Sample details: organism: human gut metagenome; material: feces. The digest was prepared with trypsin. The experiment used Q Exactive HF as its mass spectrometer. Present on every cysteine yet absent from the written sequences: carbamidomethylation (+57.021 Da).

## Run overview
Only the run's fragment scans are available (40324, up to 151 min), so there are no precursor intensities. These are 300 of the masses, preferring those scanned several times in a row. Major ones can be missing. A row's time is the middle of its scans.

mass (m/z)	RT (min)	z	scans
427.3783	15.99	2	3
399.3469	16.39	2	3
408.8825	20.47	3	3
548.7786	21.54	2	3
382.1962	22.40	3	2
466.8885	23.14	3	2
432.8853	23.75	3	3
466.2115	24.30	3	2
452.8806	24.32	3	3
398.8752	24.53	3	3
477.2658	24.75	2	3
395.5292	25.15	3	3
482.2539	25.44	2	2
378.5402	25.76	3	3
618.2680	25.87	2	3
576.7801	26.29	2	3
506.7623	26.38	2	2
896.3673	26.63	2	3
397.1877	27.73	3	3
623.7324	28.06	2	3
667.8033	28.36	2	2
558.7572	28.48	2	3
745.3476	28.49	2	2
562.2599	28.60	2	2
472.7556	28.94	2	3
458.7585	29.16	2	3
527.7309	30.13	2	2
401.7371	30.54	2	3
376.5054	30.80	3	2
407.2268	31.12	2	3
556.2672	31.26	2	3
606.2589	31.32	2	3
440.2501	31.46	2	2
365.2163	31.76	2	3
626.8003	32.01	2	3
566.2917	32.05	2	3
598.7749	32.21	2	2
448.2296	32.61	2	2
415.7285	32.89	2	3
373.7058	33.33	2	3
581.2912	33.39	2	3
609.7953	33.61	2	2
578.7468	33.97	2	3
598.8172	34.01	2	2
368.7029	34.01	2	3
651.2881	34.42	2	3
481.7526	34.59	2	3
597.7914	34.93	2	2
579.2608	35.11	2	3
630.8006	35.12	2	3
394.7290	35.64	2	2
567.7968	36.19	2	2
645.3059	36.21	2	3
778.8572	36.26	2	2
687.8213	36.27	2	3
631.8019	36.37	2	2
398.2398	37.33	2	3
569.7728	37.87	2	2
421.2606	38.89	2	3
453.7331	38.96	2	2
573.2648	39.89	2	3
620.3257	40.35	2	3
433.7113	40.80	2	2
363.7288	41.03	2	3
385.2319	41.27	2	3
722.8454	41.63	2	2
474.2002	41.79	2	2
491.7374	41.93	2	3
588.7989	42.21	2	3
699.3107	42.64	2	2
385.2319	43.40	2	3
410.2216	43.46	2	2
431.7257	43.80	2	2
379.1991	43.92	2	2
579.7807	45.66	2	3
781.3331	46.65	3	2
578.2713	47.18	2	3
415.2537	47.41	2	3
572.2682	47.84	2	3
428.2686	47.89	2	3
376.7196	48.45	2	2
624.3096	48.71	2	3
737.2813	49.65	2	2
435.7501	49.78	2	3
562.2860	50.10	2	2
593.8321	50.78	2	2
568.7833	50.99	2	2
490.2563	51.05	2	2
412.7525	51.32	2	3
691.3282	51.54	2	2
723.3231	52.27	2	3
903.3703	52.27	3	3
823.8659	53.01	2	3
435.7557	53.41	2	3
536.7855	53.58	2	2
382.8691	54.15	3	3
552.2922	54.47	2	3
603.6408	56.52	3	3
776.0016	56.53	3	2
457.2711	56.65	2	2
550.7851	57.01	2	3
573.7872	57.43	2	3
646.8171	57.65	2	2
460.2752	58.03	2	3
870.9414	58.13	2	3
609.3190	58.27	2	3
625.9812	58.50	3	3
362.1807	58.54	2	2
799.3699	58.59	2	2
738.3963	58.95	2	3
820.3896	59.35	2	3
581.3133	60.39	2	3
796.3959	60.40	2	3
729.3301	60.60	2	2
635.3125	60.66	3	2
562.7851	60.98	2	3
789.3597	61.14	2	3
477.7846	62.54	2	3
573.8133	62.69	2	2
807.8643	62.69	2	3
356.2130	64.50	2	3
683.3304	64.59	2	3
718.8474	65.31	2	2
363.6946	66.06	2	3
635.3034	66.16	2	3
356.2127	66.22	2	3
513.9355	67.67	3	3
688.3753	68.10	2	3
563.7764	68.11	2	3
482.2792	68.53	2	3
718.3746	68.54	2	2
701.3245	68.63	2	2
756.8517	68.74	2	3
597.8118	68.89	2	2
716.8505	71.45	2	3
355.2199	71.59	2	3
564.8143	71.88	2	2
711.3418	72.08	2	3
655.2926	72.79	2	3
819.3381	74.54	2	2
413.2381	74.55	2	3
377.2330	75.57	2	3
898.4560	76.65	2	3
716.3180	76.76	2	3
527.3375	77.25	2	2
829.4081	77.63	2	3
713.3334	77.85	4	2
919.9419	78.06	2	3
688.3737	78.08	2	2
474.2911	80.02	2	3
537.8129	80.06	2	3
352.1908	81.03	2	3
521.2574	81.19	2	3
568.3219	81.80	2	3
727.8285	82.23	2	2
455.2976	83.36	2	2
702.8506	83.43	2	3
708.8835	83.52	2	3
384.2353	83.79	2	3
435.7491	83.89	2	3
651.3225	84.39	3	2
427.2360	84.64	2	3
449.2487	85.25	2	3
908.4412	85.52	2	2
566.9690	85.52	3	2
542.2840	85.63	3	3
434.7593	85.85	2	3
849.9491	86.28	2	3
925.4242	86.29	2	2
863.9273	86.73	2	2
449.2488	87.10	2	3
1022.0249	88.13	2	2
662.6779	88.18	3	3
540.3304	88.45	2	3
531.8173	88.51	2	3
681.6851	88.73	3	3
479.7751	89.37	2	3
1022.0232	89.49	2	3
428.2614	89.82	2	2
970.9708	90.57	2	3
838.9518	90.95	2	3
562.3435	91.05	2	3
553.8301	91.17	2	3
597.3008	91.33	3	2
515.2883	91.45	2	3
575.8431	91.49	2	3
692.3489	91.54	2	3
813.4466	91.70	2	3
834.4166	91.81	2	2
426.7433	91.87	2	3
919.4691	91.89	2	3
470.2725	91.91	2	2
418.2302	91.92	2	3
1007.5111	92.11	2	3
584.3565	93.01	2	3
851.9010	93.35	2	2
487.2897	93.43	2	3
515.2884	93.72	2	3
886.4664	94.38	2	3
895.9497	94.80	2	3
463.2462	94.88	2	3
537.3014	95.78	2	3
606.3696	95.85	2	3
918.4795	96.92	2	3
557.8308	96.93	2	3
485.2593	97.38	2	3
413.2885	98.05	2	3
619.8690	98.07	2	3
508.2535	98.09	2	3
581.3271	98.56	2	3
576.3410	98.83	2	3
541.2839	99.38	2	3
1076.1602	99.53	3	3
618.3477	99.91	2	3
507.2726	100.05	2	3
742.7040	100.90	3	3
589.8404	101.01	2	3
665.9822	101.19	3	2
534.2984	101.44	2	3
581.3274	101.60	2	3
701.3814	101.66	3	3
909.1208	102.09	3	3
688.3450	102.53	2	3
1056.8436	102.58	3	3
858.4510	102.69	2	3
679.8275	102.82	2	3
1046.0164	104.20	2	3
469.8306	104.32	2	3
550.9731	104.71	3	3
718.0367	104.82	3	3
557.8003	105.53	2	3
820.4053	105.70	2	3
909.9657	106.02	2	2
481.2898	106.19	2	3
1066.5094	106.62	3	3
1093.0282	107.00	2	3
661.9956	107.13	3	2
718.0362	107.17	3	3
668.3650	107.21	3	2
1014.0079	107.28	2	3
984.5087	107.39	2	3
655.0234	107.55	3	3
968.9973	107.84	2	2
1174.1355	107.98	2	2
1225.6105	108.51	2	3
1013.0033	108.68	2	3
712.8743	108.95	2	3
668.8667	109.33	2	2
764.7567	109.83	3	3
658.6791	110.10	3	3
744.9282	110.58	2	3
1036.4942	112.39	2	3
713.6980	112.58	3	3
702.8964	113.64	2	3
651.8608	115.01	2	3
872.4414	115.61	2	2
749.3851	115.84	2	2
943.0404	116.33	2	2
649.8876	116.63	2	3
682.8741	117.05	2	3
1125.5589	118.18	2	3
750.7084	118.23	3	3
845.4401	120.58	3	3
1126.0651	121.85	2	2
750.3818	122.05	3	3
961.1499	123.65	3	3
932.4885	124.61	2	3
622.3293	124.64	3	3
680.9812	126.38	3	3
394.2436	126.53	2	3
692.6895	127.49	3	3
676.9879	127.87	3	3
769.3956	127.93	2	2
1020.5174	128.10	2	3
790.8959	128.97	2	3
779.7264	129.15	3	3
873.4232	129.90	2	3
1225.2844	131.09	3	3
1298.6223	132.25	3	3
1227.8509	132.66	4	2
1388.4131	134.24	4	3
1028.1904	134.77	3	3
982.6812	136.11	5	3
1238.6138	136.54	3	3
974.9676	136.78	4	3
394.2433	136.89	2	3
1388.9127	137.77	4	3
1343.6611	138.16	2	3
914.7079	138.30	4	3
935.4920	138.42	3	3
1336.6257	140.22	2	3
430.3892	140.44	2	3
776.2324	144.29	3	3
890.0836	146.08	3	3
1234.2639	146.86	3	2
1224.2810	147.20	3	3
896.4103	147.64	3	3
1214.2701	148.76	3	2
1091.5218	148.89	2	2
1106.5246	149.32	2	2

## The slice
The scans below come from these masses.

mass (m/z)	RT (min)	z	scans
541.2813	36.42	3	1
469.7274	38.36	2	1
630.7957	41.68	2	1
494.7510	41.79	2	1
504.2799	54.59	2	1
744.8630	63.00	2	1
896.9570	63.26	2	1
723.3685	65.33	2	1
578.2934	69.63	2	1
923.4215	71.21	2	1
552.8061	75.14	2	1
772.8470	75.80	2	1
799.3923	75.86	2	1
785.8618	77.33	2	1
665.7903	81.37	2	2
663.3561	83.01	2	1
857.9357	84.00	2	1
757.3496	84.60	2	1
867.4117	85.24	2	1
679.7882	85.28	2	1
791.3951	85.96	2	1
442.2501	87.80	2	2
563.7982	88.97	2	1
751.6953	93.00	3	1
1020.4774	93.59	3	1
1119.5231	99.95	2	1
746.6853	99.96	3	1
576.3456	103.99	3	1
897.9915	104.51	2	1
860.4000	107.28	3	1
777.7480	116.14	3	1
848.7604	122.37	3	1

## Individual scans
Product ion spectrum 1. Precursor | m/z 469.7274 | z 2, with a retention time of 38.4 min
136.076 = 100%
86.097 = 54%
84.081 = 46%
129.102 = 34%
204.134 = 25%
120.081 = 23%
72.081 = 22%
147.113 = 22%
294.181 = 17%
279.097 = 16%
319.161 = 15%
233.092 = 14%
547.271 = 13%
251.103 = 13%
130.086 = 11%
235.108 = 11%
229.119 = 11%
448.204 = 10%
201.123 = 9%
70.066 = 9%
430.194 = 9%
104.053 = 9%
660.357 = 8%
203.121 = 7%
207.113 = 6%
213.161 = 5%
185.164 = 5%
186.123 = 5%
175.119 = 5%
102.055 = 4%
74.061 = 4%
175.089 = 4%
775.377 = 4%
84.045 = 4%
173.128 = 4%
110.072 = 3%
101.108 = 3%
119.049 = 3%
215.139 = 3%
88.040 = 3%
Candidates: {"YDIVEDGK": "high, 99%"}
Identified fragments: V immonium = 72.081; E-18 immonium = 84.045; K-17 immonium = 84.081; L/I immonium = 86.097; D immonium = 88.040; K immonium = 101.108; E immonium = 102.055; y1-18 = 129.102; y1-17 = 130.086; Y immonium = 136.076; y1 = 147.113; IV-28 internal = 185.164; y2-18 = 186.123; DI-28 internal = 201.123; y2 = 204.134; IV internal = 213.161; DI internal = 229.119; a2 = 251.103; b2 = 279.097; y3 = 319.161; y4-18 = 430.194; y4 = 448.204; y5 = 547.271; y6 = 660.357; y7 = 775.377

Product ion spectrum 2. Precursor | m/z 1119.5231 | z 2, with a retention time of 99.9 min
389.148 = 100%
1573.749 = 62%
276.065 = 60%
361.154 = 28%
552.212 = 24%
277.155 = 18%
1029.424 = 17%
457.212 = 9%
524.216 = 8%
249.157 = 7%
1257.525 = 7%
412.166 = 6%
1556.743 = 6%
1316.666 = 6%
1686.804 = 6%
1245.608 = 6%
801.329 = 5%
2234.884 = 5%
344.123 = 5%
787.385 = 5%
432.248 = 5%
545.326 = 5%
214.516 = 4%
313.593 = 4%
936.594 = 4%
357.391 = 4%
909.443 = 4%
Candidates: {"CDIYLPCATQNELDLDAVK": "fairly high, 90%"}
Identified fragments: IY-28 internal = 249.157; b2 = 276.065; IY internal = 277.155; a3 = 361.154; b3 = 389.148; y4 = 432.248; a4 = 524.216; y5 = 545.326; b4 = 552.212; y14(2+) = 787.385; y11 = 1245.608; y12 = 1316.666; y14-17 = 1556.743; y14 = 1573.749; y15 = 1686.804

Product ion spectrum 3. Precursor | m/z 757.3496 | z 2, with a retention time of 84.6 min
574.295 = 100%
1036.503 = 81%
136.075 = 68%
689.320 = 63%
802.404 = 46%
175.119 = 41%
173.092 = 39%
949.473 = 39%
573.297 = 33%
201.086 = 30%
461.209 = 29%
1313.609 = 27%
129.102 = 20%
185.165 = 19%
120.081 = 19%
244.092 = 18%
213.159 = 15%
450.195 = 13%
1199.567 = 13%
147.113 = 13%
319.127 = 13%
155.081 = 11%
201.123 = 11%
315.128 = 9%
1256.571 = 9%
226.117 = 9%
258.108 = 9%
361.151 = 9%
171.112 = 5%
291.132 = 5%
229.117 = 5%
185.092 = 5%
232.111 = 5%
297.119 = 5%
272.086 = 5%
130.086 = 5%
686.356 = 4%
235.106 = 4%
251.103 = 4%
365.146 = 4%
Candidates: {"AEGGYSFIDLGNDR": "high, 99%"}
Identified fragments: F immonium = 120.081; Y immonium = 136.075; LG internal = 171.112; a2 = 173.092; y1 = 175.119; b2 = 201.086; ID-28 internal = 201.123; ID internal = 229.117; SF internal = 235.106; EGG internal = 244.092; YS internal = 251.103; b3 = 258.108; b4-18 = 297.119; b4 = 315.128; GGYS internal = 365.146; y4 = 461.209; y5 = 574.295; y6 = 689.320; y7 = 802.404; y8 = 949.473; y9 = 1036.503; y10 = 1199.567; y12 = 1313.609

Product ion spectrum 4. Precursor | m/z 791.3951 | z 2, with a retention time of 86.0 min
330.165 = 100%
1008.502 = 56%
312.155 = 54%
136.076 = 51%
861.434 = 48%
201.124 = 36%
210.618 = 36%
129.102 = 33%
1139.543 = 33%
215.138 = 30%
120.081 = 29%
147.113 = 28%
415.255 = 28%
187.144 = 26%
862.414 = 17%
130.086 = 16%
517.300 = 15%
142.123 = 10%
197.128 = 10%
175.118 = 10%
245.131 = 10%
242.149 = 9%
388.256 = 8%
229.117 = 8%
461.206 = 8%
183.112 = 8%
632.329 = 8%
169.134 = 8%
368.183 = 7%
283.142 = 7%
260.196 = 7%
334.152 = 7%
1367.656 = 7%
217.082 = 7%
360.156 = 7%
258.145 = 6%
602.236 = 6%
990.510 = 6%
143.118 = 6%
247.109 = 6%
Candidates: {"ITDIMFAGTDEQLK": "high, 99%"}
Identified fragments: F immonium = 120.081; y1-18 = 129.102; y1-17 = 130.086; y1 = 147.113; a2 = 187.144; b2-18 = 197.128; DI-28 internal = 201.124; b2 = 215.138; TD internal = 217.082; DI internal = 229.117; QL internal = 242.149; IM internal = 245.131; y2 = 260.196; b3-18 = 312.155; b3 = 330.165; DIM internal = 360.156; y3 = 388.256; TDIM internal = 461.206; y4 = 517.300; y5 = 632.329; y8 = 861.434; y9 = 1008.502; y10 = 1139.543; y12 = 1367.656

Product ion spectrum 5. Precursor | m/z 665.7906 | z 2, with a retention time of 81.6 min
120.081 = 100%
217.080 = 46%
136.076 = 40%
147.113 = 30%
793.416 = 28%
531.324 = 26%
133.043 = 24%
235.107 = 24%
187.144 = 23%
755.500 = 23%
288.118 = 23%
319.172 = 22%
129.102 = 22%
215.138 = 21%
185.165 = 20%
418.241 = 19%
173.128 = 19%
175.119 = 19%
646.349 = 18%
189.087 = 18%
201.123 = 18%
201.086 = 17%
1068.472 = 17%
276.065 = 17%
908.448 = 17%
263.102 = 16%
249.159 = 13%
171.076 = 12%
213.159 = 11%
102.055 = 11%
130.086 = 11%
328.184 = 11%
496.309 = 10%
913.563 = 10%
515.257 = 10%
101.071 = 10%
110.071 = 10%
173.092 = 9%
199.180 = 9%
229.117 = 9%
Candidates: {"FDCDFDLVSGR": "high, 99%"}
Identified fragments: F immonium = 120.081; C(cam) immonium = 133.043; y1 = 175.119; a2 = 235.107; b2 = 263.102; y3 = 319.172; DLV internal = 328.184; y4 = 418.241; y5 = 531.324; y6 = 646.349; y7 = 793.416; y8 = 908.448; y9 = 1068.472

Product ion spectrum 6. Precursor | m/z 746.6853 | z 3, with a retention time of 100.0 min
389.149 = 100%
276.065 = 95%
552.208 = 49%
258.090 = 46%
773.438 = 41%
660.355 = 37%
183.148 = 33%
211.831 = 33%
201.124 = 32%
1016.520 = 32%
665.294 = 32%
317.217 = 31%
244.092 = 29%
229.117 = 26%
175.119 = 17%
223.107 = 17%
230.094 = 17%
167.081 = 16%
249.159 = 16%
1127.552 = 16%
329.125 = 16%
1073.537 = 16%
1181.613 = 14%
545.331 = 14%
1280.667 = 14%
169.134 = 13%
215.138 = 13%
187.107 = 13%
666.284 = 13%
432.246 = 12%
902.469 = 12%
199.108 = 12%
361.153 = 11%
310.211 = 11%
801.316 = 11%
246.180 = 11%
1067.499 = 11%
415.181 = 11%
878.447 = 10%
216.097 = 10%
Same neutral mass as scan 2, at another charge and at about the same time. Recurring here: scan 2's b2, b3, b4, y4 and y5.
Candidates: {"CDIYLPCATQNELDLDAVK": "high, 99%"}
Identified fragments: DI-28 internal = 201.124; NE-28 internal = 216.097; DI internal = 229.117; PC-28 internal = 230.094; NE internal = 244.092; y2 = 246.180; PC internal = 258.090; b2 = 276.065; y3 = 317.217; PCA internal = 329.125; a3 = 361.153; b3 = 389.149; DLDA internal = 415.181; y4 = 432.246; y5 = 545.331; b4 = 552.208; y6 = 660.355; b5 = 665.294; y7 = 773.438; y8 = 902.469; y9 = 1016.520; y10-17 = 1127.552

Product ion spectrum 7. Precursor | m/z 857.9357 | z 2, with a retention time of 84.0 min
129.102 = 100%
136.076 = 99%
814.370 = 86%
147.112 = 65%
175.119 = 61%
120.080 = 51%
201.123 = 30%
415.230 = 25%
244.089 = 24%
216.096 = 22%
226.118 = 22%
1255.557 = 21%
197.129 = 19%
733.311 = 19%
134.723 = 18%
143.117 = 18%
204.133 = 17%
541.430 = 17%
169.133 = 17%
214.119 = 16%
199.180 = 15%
Candidates: none found

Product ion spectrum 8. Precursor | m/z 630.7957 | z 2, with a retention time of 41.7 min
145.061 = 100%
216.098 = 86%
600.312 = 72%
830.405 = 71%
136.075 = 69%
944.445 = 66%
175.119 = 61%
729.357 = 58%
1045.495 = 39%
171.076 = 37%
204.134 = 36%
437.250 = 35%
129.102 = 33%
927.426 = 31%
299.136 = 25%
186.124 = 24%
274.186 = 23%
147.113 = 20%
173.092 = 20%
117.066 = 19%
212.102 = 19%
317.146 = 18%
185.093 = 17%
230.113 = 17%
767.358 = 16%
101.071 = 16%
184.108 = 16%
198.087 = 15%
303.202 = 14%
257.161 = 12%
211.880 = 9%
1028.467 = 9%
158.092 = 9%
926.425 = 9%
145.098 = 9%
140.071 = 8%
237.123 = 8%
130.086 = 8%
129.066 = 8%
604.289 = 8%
Candidates: {"SGATNTEYYVR": "high, 99%"}
Identified fragments: GA-28 internal = 101.071; a2 = 117.066; GA internal = 129.066; Y immonium = 136.075; b2 = 145.061; AT-28 internal = 145.098; y1-17 = 158.092; AT internal = 173.092; y1 = 175.119; b3-18 = 198.087; GAT-18 internal = 212.102; b3 = 216.098; GAT internal = 230.113; y2-17 = 257.161; y2 = 274.186; b4-18 = 299.136; b4 = 317.146; y3 = 437.250; y4 = 600.312; y5 = 729.357; y6 = 830.405; y7-17 = 927.426; y7 = 944.445; y8-17 = 1028.467; y8 = 1045.495

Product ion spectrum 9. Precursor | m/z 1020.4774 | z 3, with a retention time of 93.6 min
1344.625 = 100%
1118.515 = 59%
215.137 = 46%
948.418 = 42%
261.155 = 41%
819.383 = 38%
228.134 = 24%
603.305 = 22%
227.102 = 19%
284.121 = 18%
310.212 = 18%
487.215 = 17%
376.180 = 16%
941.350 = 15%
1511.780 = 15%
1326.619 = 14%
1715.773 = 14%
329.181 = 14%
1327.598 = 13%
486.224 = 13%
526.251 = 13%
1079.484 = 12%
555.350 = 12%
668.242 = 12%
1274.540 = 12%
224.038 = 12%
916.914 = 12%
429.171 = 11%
Candidates: {"LTLNLGYSHPVEM(ox)EDPEGLESEVQDNK": "fairly high, 90%"}
Identified fragments: b2 = 215.137; PE internal = 227.102; LN internal = 228.134; y2 = 261.155; PEG internal = 284.121; b3-18 = 310.212; TLN internal = 329.181; y3 = 376.180; y4-18 = 486.224; y4-17 = 487.215; PEGLE internal = 526.251; b5 = 555.350; y5 = 603.305; y7 = 819.383; y8 = 948.418; y10 = 1118.515; y12-18 = 1326.619; y12-17 = 1327.598; y12 = 1344.625; b15 = 1715.773

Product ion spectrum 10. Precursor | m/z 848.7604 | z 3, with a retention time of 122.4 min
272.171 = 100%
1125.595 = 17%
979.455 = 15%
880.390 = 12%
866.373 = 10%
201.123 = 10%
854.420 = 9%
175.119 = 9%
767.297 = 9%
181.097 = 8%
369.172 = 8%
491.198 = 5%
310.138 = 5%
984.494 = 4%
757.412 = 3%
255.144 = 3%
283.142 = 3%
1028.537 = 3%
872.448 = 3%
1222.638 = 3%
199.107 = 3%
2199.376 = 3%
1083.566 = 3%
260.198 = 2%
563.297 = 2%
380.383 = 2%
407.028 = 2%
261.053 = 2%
Candidates: {"IPMFDFEVPTELPGVDSGILDPR": "fairly high, 90%"}
Identified fragments: y1 = 175.119; PT-18 internal = 181.097; PT internal = 199.107; y2-17 = 255.144; y2 = 272.171; PGVD internal = 369.172; PMFD internal = 491.198; y11(2+) = 563.297; y7 = 757.412; PMFDFE internal = 767.297; y8 = 872.448; b7 = 880.390; b8 = 979.455; y10 = 1028.537; y11 = 1125.595

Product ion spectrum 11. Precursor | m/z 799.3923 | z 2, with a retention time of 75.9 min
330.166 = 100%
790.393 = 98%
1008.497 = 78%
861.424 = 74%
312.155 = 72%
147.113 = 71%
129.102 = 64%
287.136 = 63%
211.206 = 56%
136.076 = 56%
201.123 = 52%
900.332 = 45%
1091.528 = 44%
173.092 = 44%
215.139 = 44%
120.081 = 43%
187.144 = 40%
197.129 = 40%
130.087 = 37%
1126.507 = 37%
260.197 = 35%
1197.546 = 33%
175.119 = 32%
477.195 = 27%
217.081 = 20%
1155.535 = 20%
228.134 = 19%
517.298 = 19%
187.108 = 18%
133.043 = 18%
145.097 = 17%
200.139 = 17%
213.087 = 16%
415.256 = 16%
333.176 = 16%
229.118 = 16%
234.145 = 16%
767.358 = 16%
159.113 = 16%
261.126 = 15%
Against scan 4, this peptide measures about 15.99 Da heavier. Shared peaks include scan 4's b2, b3, y1, y2, y4, y8 and y9. Shifted by that mass: scan 4's y10 to 1155.535.
Candidates: {"ITDIM(ox)FAGTDEQLK": "high, 99%"}
Identified fragments: F immonium = 120.081; y1-18 = 129.102; y1-17 = 130.087; y1 = 147.113; a2 = 187.144; b2-18 = 197.129; DI-28 internal = 201.123; b2 = 215.139; TD internal = 217.081; DI internal = 229.118; y2 = 260.197; IM(ox) internal = 261.126; b3-18 = 312.155; b3 = 330.166; TDIM(ox) internal = 477.195; y4 = 517.298; y7 = 790.393; y8 = 861.424; y9 = 1008.497; y10-64 = 1091.528; y10 = 1155.535

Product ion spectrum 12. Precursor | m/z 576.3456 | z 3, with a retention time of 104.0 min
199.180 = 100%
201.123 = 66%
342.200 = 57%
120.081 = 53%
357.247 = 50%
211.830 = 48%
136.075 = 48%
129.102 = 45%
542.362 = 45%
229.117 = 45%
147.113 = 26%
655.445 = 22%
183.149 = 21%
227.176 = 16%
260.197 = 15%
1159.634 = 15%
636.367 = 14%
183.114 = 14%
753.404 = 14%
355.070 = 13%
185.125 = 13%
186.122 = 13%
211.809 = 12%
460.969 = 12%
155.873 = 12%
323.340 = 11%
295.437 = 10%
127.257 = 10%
Candidates: {"LLDIIGDM(ox)ALIGKPIK picked at isotope +1": "high, 99%"}
Identified fragments: y1-18 = 129.102; y1 = 147.113; AL internal = 185.125; GK internal = 186.122; a2 = 199.180; LD-28 internal = 201.123; b2 = 227.176; LD internal = 229.117; y2 = 260.197; b3 = 342.200; y3 = 357.247; y5 = 542.362; y12(2+) = 636.367; y6 = 655.445

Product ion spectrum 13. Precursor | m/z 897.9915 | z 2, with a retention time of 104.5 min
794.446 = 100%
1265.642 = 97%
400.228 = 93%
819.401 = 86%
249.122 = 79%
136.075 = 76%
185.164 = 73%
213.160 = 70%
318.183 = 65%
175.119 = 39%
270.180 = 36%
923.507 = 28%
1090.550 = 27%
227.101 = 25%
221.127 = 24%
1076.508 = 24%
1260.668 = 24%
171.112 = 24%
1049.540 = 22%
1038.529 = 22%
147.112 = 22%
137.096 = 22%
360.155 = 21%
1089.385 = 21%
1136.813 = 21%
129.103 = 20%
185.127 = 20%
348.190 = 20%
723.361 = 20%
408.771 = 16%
Candidates: {"VLGFLGGLDEPTPVPQR": "high, 99%"}
Identified fragments: LG internal = 171.112; y1 = 175.119; a2 = 185.164; b2 = 213.160; EP internal = 227.101; b3 = 270.180; LGF internal = 318.183; y3 = 400.228; y7 = 794.446; y8 = 923.507; y9 = 1038.529; y12 = 1265.642

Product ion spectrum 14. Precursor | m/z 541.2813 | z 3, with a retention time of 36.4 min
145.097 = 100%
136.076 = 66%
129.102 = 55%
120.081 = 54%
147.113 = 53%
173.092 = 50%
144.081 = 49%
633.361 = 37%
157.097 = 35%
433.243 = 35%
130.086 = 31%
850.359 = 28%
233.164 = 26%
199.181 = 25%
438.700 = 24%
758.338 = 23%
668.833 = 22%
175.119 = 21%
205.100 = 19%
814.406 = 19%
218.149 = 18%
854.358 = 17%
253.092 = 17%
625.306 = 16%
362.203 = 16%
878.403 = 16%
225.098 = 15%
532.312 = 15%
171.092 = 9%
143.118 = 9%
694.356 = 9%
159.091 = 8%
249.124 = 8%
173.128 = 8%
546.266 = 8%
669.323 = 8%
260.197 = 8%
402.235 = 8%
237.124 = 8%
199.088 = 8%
Candidates: {"TAISHDHNITVSGAAK": "high, 99%"}
Identified fragments: y1-18 = 129.102; y1-17 = 130.086; y3(2+) = 145.097; y1 = 147.113; b2 = 173.092; y2 = 218.149; SH internal = 225.098; HD internal = 253.092; y5 = 433.243; b8(2+) = 438.700; y6 = 532.312; b6 = 625.306; y7 = 633.361; y13(2+) = 668.833; y13(2+) isotope = 669.323

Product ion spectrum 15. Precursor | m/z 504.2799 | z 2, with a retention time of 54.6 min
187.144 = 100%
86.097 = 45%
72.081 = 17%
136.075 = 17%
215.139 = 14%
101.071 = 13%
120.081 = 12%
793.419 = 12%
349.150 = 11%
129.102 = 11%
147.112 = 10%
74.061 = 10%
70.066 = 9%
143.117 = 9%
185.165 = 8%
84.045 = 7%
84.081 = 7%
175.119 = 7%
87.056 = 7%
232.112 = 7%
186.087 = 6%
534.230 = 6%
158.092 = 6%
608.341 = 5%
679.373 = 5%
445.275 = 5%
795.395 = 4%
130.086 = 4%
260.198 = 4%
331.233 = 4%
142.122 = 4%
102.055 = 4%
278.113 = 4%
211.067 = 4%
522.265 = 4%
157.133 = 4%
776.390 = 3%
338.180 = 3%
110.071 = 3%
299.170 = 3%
Candidates: {"TLNAYNALK": "high, 99%"}
Identified fragments: a1 = 74.061; K-17 immonium = 84.081; L/I immonium = 86.097; N immonium = 87.056; y1-18 = 129.102; y1-17 = 130.086; Y immonium = 136.075; y1 = 147.112; NA-28 internal = 158.092; NA internal = 186.087; a2 = 187.144; b2 = 215.139; y2 = 260.198; YN internal = 278.113; LNA internal = 299.170; y3 = 331.233; NAY internal = 349.150; y4 = 445.275; y5 = 608.341; y6 = 679.373; y7-17 = 776.390; y7 = 793.419

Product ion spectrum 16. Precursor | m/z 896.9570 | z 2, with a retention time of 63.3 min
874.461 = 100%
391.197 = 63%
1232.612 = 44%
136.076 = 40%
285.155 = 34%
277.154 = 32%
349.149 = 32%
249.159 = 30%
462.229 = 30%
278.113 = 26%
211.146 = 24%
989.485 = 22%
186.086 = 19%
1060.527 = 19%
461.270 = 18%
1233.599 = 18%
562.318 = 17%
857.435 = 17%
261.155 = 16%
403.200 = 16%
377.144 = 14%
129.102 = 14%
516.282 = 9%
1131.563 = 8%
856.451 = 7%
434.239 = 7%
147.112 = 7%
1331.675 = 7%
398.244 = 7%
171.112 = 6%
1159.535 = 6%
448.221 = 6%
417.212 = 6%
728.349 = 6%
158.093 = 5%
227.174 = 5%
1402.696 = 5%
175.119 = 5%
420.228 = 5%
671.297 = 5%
Candidates: {"LYNAVTAADPTNTSLNK": "high, 99%"}
Identified fragments: y1-18 = 129.102; Y immonium = 136.076; y1 = 147.112; NA-28 internal = 158.093; AV internal = 171.112; NA internal = 186.086; a2 = 249.159; y2 = 261.155; b2 = 277.154; YN internal = 278.113; NAV internal = 285.155; YNA internal = 349.149; b3 = 391.197; a4 = 434.239; YNAV internal = 448.221; y4 = 461.270; b4 = 462.229; y5 = 562.318; y8-18 = 856.451; y8-17 = 857.435; y8 = 874.461; y9 = 989.485; y10 = 1060.527; y11 = 1131.563; y12 = 1232.612; y12 isotope = 1233.599; y13 = 1331.675; y14 = 1402.696

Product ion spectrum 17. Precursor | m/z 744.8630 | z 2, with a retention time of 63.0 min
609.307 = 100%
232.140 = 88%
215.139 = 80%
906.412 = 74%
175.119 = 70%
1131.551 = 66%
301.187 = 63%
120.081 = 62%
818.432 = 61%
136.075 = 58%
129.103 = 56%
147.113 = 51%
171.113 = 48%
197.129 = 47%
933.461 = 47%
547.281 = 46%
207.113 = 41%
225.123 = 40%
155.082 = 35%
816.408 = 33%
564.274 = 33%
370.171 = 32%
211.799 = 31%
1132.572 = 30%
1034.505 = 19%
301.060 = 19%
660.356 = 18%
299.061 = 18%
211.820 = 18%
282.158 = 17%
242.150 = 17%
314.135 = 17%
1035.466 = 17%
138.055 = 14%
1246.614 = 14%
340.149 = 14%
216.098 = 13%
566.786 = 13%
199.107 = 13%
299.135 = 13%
Candidates: {"ELDPTDGTITVDGR": "high, 99%"}
Identified fragments: y1 = 175.119; a2 = 215.139; b2-18 = 225.123; y2 = 232.140; DPT internal = 314.135; b3-18 = 340.149; y5 = 547.281; y6 = 660.356; y8 = 818.432; y9 = 933.461; y10 = 1034.505; y11 = 1131.551; y11 isotope = 1132.572

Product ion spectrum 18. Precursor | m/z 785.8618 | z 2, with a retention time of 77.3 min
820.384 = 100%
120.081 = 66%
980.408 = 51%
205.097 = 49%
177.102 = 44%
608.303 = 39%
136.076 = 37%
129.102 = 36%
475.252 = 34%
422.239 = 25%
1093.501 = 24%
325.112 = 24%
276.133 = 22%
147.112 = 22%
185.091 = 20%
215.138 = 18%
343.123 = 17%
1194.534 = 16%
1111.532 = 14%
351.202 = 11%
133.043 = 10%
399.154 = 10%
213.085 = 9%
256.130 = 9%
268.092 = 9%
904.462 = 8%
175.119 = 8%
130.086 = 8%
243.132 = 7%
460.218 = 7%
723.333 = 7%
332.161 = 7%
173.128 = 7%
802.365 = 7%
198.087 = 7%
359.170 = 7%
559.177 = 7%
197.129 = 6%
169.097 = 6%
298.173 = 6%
Candidates: {"GFATTLCPDGEAGFK": "high, 99%"}
Identified fragments: F immonium = 120.081; y1-18 = 129.102; y1-17 = 130.086; C(cam) immonium = 133.043; y1 = 147.112; a2 = 177.102; PD-28 internal = 185.091; TL-18 internal = 197.129; b2 = 205.097; PD internal = 213.085; TL internal = 215.138; b3 = 276.133; y3 = 351.202; b4-18 = 359.170; PDGE internal = 399.154; y4 = 422.239; b5-18 = 460.218; y6 = 608.303; y7 = 723.333; y8-18 = 802.365; y8 = 820.384; y9 = 980.408; y10 = 1093.501; y11 = 1194.534

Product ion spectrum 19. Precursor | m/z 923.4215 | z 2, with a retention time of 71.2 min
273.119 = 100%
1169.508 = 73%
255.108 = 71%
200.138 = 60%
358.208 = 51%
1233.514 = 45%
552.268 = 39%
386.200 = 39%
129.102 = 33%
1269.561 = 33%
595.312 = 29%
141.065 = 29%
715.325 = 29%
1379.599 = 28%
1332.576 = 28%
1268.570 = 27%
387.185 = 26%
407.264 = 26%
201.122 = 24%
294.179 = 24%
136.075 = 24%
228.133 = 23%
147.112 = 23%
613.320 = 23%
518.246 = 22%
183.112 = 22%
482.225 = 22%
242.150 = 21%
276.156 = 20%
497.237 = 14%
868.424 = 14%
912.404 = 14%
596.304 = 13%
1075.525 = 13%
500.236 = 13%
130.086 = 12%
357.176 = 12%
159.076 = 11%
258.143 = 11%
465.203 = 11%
Candidates: {"GTNIQVGAENM(ox)YFEEK": "high, 99%"}
Identified fragments: y1-18 = 129.102; y1-17 = 130.086; Y immonium = 136.075; b2-18 = 141.065; y1 = 147.112; b2 = 159.076; NI-28 internal = 200.138; NI internal = 228.133; IQ internal = 242.150; b3-18 = 255.108; y2-18 = 258.143; b3 = 273.119; y2 = 276.156; VGAE internal = 357.176; a4 = 358.208; b4 = 386.200; y3-18 = 387.185; b5-17 = 497.237; y4 = 552.268; b6-18 = 595.312; b6-17 = 596.304; b6 = 613.320; y5 = 715.325; y7-64 = 912.404; y10-64 = 1169.508; y10 = 1233.514; y11-64 = 1268.570; y11-64 isotope = 1269.561; y11 = 1332.576

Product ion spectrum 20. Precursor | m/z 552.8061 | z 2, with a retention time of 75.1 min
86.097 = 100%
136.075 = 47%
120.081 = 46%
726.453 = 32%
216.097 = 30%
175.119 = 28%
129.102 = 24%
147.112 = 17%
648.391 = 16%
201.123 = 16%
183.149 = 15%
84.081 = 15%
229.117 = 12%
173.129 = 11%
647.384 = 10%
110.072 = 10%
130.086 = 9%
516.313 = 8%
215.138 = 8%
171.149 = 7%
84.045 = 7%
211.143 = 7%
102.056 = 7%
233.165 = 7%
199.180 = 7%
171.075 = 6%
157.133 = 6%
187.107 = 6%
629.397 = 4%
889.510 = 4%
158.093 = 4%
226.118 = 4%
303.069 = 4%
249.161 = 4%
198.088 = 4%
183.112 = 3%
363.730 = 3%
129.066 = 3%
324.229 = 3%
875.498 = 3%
Candidates: {"TNYPLLIDR": "high, 99%"}
Identified fragments: L/I immonium = 86.097; Y immonium = 136.075; y1-17 = 158.093; y1 = 175.119; PL-28 internal = 183.149; b2-18 = 198.088; ID-28 internal = 201.123; PL internal = 211.143; b2 = 216.097; ID internal = 229.117; PLL internal = 324.229; y6(2+) = 363.730; y4 = 516.313; y5 = 629.397; y6 = 726.453; y7 = 889.510

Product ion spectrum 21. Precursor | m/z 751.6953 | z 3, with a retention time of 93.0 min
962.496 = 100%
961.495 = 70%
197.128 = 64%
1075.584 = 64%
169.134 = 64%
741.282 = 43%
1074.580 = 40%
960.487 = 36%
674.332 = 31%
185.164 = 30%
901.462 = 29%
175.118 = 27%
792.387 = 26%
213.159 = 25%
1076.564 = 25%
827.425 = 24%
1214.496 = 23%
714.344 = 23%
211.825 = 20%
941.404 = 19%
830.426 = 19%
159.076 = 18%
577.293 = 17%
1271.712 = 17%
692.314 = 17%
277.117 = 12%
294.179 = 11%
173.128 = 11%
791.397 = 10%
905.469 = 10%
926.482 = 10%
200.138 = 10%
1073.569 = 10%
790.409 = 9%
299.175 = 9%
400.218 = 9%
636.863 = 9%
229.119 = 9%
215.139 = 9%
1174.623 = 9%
Candidates: {"AKEN(deam)GVNLVLGTDSICGDDFK": "medium, 65%", "AKENGVN(deam)LVLGTDSICGDDFK": "very low, 15%"}
Localization is not certain.
Identified fragments (top candidate): b2 = 200.138; y2 = 294.179; b7 = 714.344; y6 = 741.282; b8 = 827.425; b9 = 926.482; y8 = 941.404; y11 = 1214.496

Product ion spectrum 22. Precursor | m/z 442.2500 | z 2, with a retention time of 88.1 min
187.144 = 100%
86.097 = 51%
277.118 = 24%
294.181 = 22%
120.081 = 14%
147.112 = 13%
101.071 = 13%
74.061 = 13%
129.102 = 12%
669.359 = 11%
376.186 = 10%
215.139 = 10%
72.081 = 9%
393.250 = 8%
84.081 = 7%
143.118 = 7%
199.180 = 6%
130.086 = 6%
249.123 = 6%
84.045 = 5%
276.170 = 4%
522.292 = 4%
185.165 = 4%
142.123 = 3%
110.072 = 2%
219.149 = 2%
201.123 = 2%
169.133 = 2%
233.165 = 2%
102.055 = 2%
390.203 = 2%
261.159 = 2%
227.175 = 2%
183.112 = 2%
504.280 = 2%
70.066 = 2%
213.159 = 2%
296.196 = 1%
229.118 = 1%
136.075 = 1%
Candidates: {"TLFEVFK": "high, 99%"}
Identified fragments: V immonium = 72.081; a1 = 74.061; E-18 immonium = 84.045; K-17 immonium = 84.081; L/I immonium = 86.097; E immonium = 102.055; F immonium = 120.081; y1-18 = 129.102; y1-17 = 130.086; y1 = 147.112; a2 = 187.144; EV-28 internal = 201.123; b2 = 215.139; EV internal = 229.118; LF-28 internal = 233.165; FE-28 internal = 249.123; LF internal = 261.159; y2-18 = 276.170; FE internal = 277.118; y2 = 294.181; FEV internal = 376.186; LFE internal = 390.203; y3 = 393.250; y4-18 = 504.280; y4 = 522.292; y5 = 669.359

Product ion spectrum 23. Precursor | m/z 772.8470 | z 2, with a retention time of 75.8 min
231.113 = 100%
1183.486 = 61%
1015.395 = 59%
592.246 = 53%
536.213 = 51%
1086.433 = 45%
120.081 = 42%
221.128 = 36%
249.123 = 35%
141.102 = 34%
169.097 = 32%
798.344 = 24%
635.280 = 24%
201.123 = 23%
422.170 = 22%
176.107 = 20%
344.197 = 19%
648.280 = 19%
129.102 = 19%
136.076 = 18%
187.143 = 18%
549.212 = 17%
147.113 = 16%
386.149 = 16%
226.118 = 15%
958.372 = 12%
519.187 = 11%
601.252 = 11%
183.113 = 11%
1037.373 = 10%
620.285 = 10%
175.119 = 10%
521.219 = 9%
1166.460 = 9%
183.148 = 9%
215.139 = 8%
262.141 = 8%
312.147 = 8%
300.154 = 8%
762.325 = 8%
Candidates: {"FTLPAGCYVNCDK": "high, 99%"}
Identified fragments: F immonium = 120.081; y1-18 = 129.102; Y immonium = 136.076; PA-28 internal = 141.102; y1 = 147.113; PA internal = 169.097; TL-28 internal = 187.143; TL internal = 215.139; a2 = 221.128; PAG internal = 226.118; b2-18 = 231.113; b2 = 249.123; y2 = 262.141; b3-18 = 344.197; PAGC internal = 386.149; y3 = 422.170; y4-17 = 519.187; y4 = 536.213; PAGCY internal = 549.212; y10(2+) = 592.246; y5 = 635.280; PAGCYV internal = 648.280; y6 = 798.344; y7 = 958.372; y8 = 1015.395; y9 = 1086.433; y10-17 = 1166.460; y10 = 1183.486

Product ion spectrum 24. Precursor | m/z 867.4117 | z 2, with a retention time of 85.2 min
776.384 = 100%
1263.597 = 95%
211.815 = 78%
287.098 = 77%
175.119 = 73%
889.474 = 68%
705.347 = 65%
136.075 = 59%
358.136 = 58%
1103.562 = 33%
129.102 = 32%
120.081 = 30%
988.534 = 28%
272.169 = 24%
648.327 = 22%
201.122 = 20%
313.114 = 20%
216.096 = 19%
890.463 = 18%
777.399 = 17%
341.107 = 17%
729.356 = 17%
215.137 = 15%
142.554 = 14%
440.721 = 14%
Candidates: {"GNDAICDVIAGGTLSDR": "high, 99%"}
Identified fragments: y1 = 175.119; LS internal = 201.122; TL internal = 215.137; GGT internal = 216.096; b3 = 287.098; b4-17 = 341.107; b4 = 358.136; y6 = 648.327; y7 = 705.347; y8 = 776.384; y8 isotope = 777.399; y9 = 889.474; y9 isotope = 890.463; y10 = 988.534; y11 = 1103.562; y12 = 1263.597

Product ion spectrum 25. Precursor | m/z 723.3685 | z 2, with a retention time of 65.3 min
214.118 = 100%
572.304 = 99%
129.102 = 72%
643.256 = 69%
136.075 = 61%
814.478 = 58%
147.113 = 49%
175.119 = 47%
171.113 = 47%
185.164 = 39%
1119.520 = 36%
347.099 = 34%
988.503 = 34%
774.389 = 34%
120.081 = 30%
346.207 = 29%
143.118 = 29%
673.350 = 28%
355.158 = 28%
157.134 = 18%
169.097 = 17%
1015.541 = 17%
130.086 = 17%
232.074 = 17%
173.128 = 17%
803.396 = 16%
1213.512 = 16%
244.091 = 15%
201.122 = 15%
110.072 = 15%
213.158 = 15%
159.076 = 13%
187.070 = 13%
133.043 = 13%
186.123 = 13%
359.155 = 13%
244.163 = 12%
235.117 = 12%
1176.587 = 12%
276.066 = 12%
Candidates: {"GGVIMDVTTPEQAK": "high, 99%"}
Identified fragments: y1-18 = 129.102; y1-17 = 130.086; y1 = 147.113; a3 = 186.123; y2-17 = 201.122; b3 = 214.118; y3 = 346.207; PEQ internal = 355.158; y5 = 572.304; y6 = 673.350; y7 = 774.389; y9 = 988.503; y10 = 1119.520

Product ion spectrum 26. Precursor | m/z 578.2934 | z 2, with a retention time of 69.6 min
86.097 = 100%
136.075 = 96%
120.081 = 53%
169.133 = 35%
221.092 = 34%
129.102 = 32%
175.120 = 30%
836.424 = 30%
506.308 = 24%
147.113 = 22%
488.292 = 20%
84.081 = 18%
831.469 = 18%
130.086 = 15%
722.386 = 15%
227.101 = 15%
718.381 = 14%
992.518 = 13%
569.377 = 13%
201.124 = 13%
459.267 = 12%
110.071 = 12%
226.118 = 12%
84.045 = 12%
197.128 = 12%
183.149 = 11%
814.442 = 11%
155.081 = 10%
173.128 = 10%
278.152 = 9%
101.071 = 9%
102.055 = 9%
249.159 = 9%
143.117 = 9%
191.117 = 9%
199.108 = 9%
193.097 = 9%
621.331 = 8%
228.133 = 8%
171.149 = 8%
Candidates: {"YGVNTDFIAR": "high, 99%"}
Identified fragments: L/I immonium = 86.097; F immonium = 120.081; Y immonium = 136.075; y1 = 175.120; a2 = 193.097; b2 = 221.092; y4-18 = 488.292; y4 = 506.308; y5 = 621.331; y6 = 722.386; y7 = 836.424; y9 = 992.518

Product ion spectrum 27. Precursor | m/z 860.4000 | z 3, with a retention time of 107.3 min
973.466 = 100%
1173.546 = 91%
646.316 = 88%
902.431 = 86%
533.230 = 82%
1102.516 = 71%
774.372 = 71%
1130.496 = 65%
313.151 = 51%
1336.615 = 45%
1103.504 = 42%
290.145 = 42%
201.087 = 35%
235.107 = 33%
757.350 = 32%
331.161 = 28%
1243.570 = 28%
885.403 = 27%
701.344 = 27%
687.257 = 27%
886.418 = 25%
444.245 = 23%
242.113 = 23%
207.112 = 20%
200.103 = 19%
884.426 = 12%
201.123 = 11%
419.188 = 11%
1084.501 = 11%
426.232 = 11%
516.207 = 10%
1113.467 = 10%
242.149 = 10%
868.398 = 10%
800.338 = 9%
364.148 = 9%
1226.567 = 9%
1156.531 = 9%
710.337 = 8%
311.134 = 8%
Candidates: {"TASAIQENAEDIYAEAQQINEDR": "high, 99%"}
Identified fragments: AQ internal = 200.103; AE internal = 201.087; YA-28 internal = 207.112; YA internal = 235.107; b3-18 = 242.113; IQ internal = 242.149; y2 = 290.145; b4-18 = 313.151; b4 = 331.161; YAE internal = 364.148; y3 = 419.188; b5-18 = 426.232; b5 = 444.245; y4-17 = 516.207; y4 = 533.230; y5 = 646.316; b7 = 701.344; y6-17 = 757.350; y6 = 774.372; y7-18 = 884.426; y7-17 = 885.403; b9 = 886.418; y7 = 902.431; y8 = 973.466; y9-18 = 1084.501; y9 = 1102.516; y9 isotope = 1103.504; b11-17 = 1113.467; b11 = 1130.496; y10-17 = 1156.531; y10 = 1173.546; b12 = 1243.570; y11 = 1336.615

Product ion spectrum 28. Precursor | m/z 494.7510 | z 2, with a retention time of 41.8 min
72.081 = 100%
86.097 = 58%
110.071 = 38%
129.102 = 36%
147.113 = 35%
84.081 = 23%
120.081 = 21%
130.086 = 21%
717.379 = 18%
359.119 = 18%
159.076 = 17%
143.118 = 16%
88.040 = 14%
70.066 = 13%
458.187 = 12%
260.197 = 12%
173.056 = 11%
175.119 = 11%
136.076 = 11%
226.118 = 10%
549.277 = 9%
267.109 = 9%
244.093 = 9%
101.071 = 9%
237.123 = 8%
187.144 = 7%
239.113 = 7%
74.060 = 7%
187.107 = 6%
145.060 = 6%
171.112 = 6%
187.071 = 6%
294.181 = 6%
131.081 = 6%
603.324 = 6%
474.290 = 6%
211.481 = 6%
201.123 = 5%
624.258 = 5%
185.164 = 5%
Candidates: {"DGVNEDVIK": "high, 99%"}
Identified fragments: V immonium = 72.081; K-17 immonium = 84.081; L/I immonium = 86.097; a1 = 88.040; y1-18 = 129.102; y1-17 = 130.086; a2 = 145.060; y1 = 147.113; b2 = 173.056; NE internal = 244.093; y2 = 260.197; NED internal = 359.119; VNED internal = 458.187; y4 = 474.290; y6 = 717.379

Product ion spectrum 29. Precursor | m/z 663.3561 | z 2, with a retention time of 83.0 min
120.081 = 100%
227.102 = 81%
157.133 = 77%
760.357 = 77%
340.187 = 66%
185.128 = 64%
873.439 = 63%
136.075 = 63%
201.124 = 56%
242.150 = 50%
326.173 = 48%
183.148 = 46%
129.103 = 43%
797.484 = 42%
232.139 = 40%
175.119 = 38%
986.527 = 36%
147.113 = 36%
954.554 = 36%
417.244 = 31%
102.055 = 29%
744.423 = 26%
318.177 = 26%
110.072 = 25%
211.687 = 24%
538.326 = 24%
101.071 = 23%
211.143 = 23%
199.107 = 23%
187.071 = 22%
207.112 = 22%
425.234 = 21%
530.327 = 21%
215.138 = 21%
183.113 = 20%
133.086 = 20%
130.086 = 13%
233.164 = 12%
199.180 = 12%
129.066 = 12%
Candidates: {"IPEILGIDQDGR": "high, 99%"}
Identified fragments: Q immonium = 101.071; E immonium = 102.055; y1 = 175.119; a2 = 183.148; b2 = 211.143; y2 = 232.139; b3 = 340.187; y7 = 760.357; y8 = 873.439; y9 = 986.527
Probably co-isolated: LAGEPVDILVNGK (2+), giving y1 = 147.113; b2 = 185.128; b3 = 242.150; y3 = 318.177; y4 = 417.244; y5 = 530.327; y9 = 954.554

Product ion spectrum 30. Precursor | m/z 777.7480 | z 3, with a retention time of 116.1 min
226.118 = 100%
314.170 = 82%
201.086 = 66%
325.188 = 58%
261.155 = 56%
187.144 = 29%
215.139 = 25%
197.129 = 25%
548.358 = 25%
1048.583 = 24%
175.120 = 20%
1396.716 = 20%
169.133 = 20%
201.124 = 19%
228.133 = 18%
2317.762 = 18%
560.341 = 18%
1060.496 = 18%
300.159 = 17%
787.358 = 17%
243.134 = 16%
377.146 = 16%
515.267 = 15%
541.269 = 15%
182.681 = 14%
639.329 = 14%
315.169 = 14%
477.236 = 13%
Candidates: not identified

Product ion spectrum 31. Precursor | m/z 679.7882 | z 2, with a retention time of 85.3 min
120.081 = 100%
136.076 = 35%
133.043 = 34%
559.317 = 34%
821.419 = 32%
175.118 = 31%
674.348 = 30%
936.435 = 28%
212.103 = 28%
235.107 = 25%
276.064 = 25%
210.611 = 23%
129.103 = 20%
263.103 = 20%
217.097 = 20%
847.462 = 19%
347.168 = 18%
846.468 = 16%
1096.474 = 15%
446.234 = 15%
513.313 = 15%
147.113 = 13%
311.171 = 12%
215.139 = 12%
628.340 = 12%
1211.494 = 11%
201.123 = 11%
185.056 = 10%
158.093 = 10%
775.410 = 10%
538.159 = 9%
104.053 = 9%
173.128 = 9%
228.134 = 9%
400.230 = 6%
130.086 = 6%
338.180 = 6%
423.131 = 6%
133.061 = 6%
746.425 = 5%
Against scan 5, the neutral mass is about 28.00 Da heavier. The peaks in common include that scan's b2 and y1. Shifted by that mass: scan 5's y3 to 347.168, y4 to 446.234, y5 to 559.317, y6 to 674.348, y7 to 821.419.
Candidates: {"FDCDFDLVS(fo)GR": "fairly high, 90%"}
Identified fragments: F immonium = 120.081; C(cam) immonium = 133.043; y1-17 = 158.093; y1 = 175.118; a2 = 235.107; b2 = 263.103; DC internal = 276.064; y3 = 347.168; b3 = 423.131; y4 = 446.234; b4 = 538.159; y5 = 559.317; y6 = 674.348; y7 = 821.419; y8 = 936.435; y9 = 1096.474; y10 = 1211.494

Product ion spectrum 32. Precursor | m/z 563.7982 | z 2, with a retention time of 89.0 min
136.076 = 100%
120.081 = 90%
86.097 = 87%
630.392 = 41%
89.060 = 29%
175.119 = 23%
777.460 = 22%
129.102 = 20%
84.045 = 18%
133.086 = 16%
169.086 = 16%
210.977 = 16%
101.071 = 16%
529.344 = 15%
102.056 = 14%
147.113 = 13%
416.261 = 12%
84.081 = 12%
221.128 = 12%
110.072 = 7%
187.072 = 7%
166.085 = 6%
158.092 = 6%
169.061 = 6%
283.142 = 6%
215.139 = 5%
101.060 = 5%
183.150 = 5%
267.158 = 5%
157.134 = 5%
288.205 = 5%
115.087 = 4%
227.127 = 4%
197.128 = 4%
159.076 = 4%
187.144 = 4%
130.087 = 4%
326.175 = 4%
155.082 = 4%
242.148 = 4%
Candidates: {"EGYFTLQLR": "high, 99%"}
Identified fragments: E-18 immonium = 84.045; L/I immonium = 86.097; Q immonium = 101.071; a1 = 102.056; F immonium = 120.081; Y immonium = 136.076; y1-17 = 158.092; a2 = 159.076; b2-18 = 169.061; y1 = 175.119; b2 = 187.072; TL-28 internal = 187.144; TL-18 internal = 197.128; TL internal = 215.139; LQ internal = 242.148; y2 = 288.205; y3 = 416.261; y4 = 529.344; y5 = 630.392; y6 = 777.460

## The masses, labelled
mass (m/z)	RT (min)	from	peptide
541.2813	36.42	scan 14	TAISHDHNITVSGAAK
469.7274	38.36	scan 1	YDIVEDGK
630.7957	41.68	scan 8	SGATNTEYYVR
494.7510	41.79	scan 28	DGVNEDVIK
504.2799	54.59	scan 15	TLNAYNALK
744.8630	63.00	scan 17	ELDPTDGTITVDGR
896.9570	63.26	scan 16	LYNAVTAADPTNTSLNK
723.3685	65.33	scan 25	GGVIMDVTTPEQAK
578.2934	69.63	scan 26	YGVNTDFIAR
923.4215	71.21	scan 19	GTNIQVGAENM(ox)YFEEK
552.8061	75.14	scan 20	TNYPLLIDR
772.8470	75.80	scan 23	FTLPAGCYVNCDK
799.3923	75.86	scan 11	ITDIM(ox)FAGTDEQLK
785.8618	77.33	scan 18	GFATTLCPDGEAGFK
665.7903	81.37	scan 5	FDCDFDLVSGR
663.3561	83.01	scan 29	IPEILGIDQDGR
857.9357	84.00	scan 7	unlabelled
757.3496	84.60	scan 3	AEGGYSFIDLGNDR
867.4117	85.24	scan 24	GNDAICDVIAGGTLSDR
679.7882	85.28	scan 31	FDCDFDLVS(fo)GR
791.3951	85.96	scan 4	ITDIMFAGTDEQLK
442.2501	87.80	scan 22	TLFEVFK
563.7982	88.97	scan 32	EGYFTLQLR
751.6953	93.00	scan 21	AKEN(deam)GVNLVLGTDSICGDDFK (site uncertain)
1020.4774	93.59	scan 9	LTLNLGYSHPVEM(ox)EDPEGLESEVQDNK
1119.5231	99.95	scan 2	CDIYLPCATQNELDLDAVK
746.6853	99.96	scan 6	CDIYLPCATQNELDLDAVK
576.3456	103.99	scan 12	LLDIIGDM(ox)ALIGKPIK picked at isotope +1
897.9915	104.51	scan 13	VLGFLGGLDEPTPVPQR
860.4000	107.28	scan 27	TASAIQENAEDIYAEAQQINEDR
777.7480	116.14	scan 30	unlabelled
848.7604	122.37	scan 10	IPMFDFEVPTELPGVDSGILDPR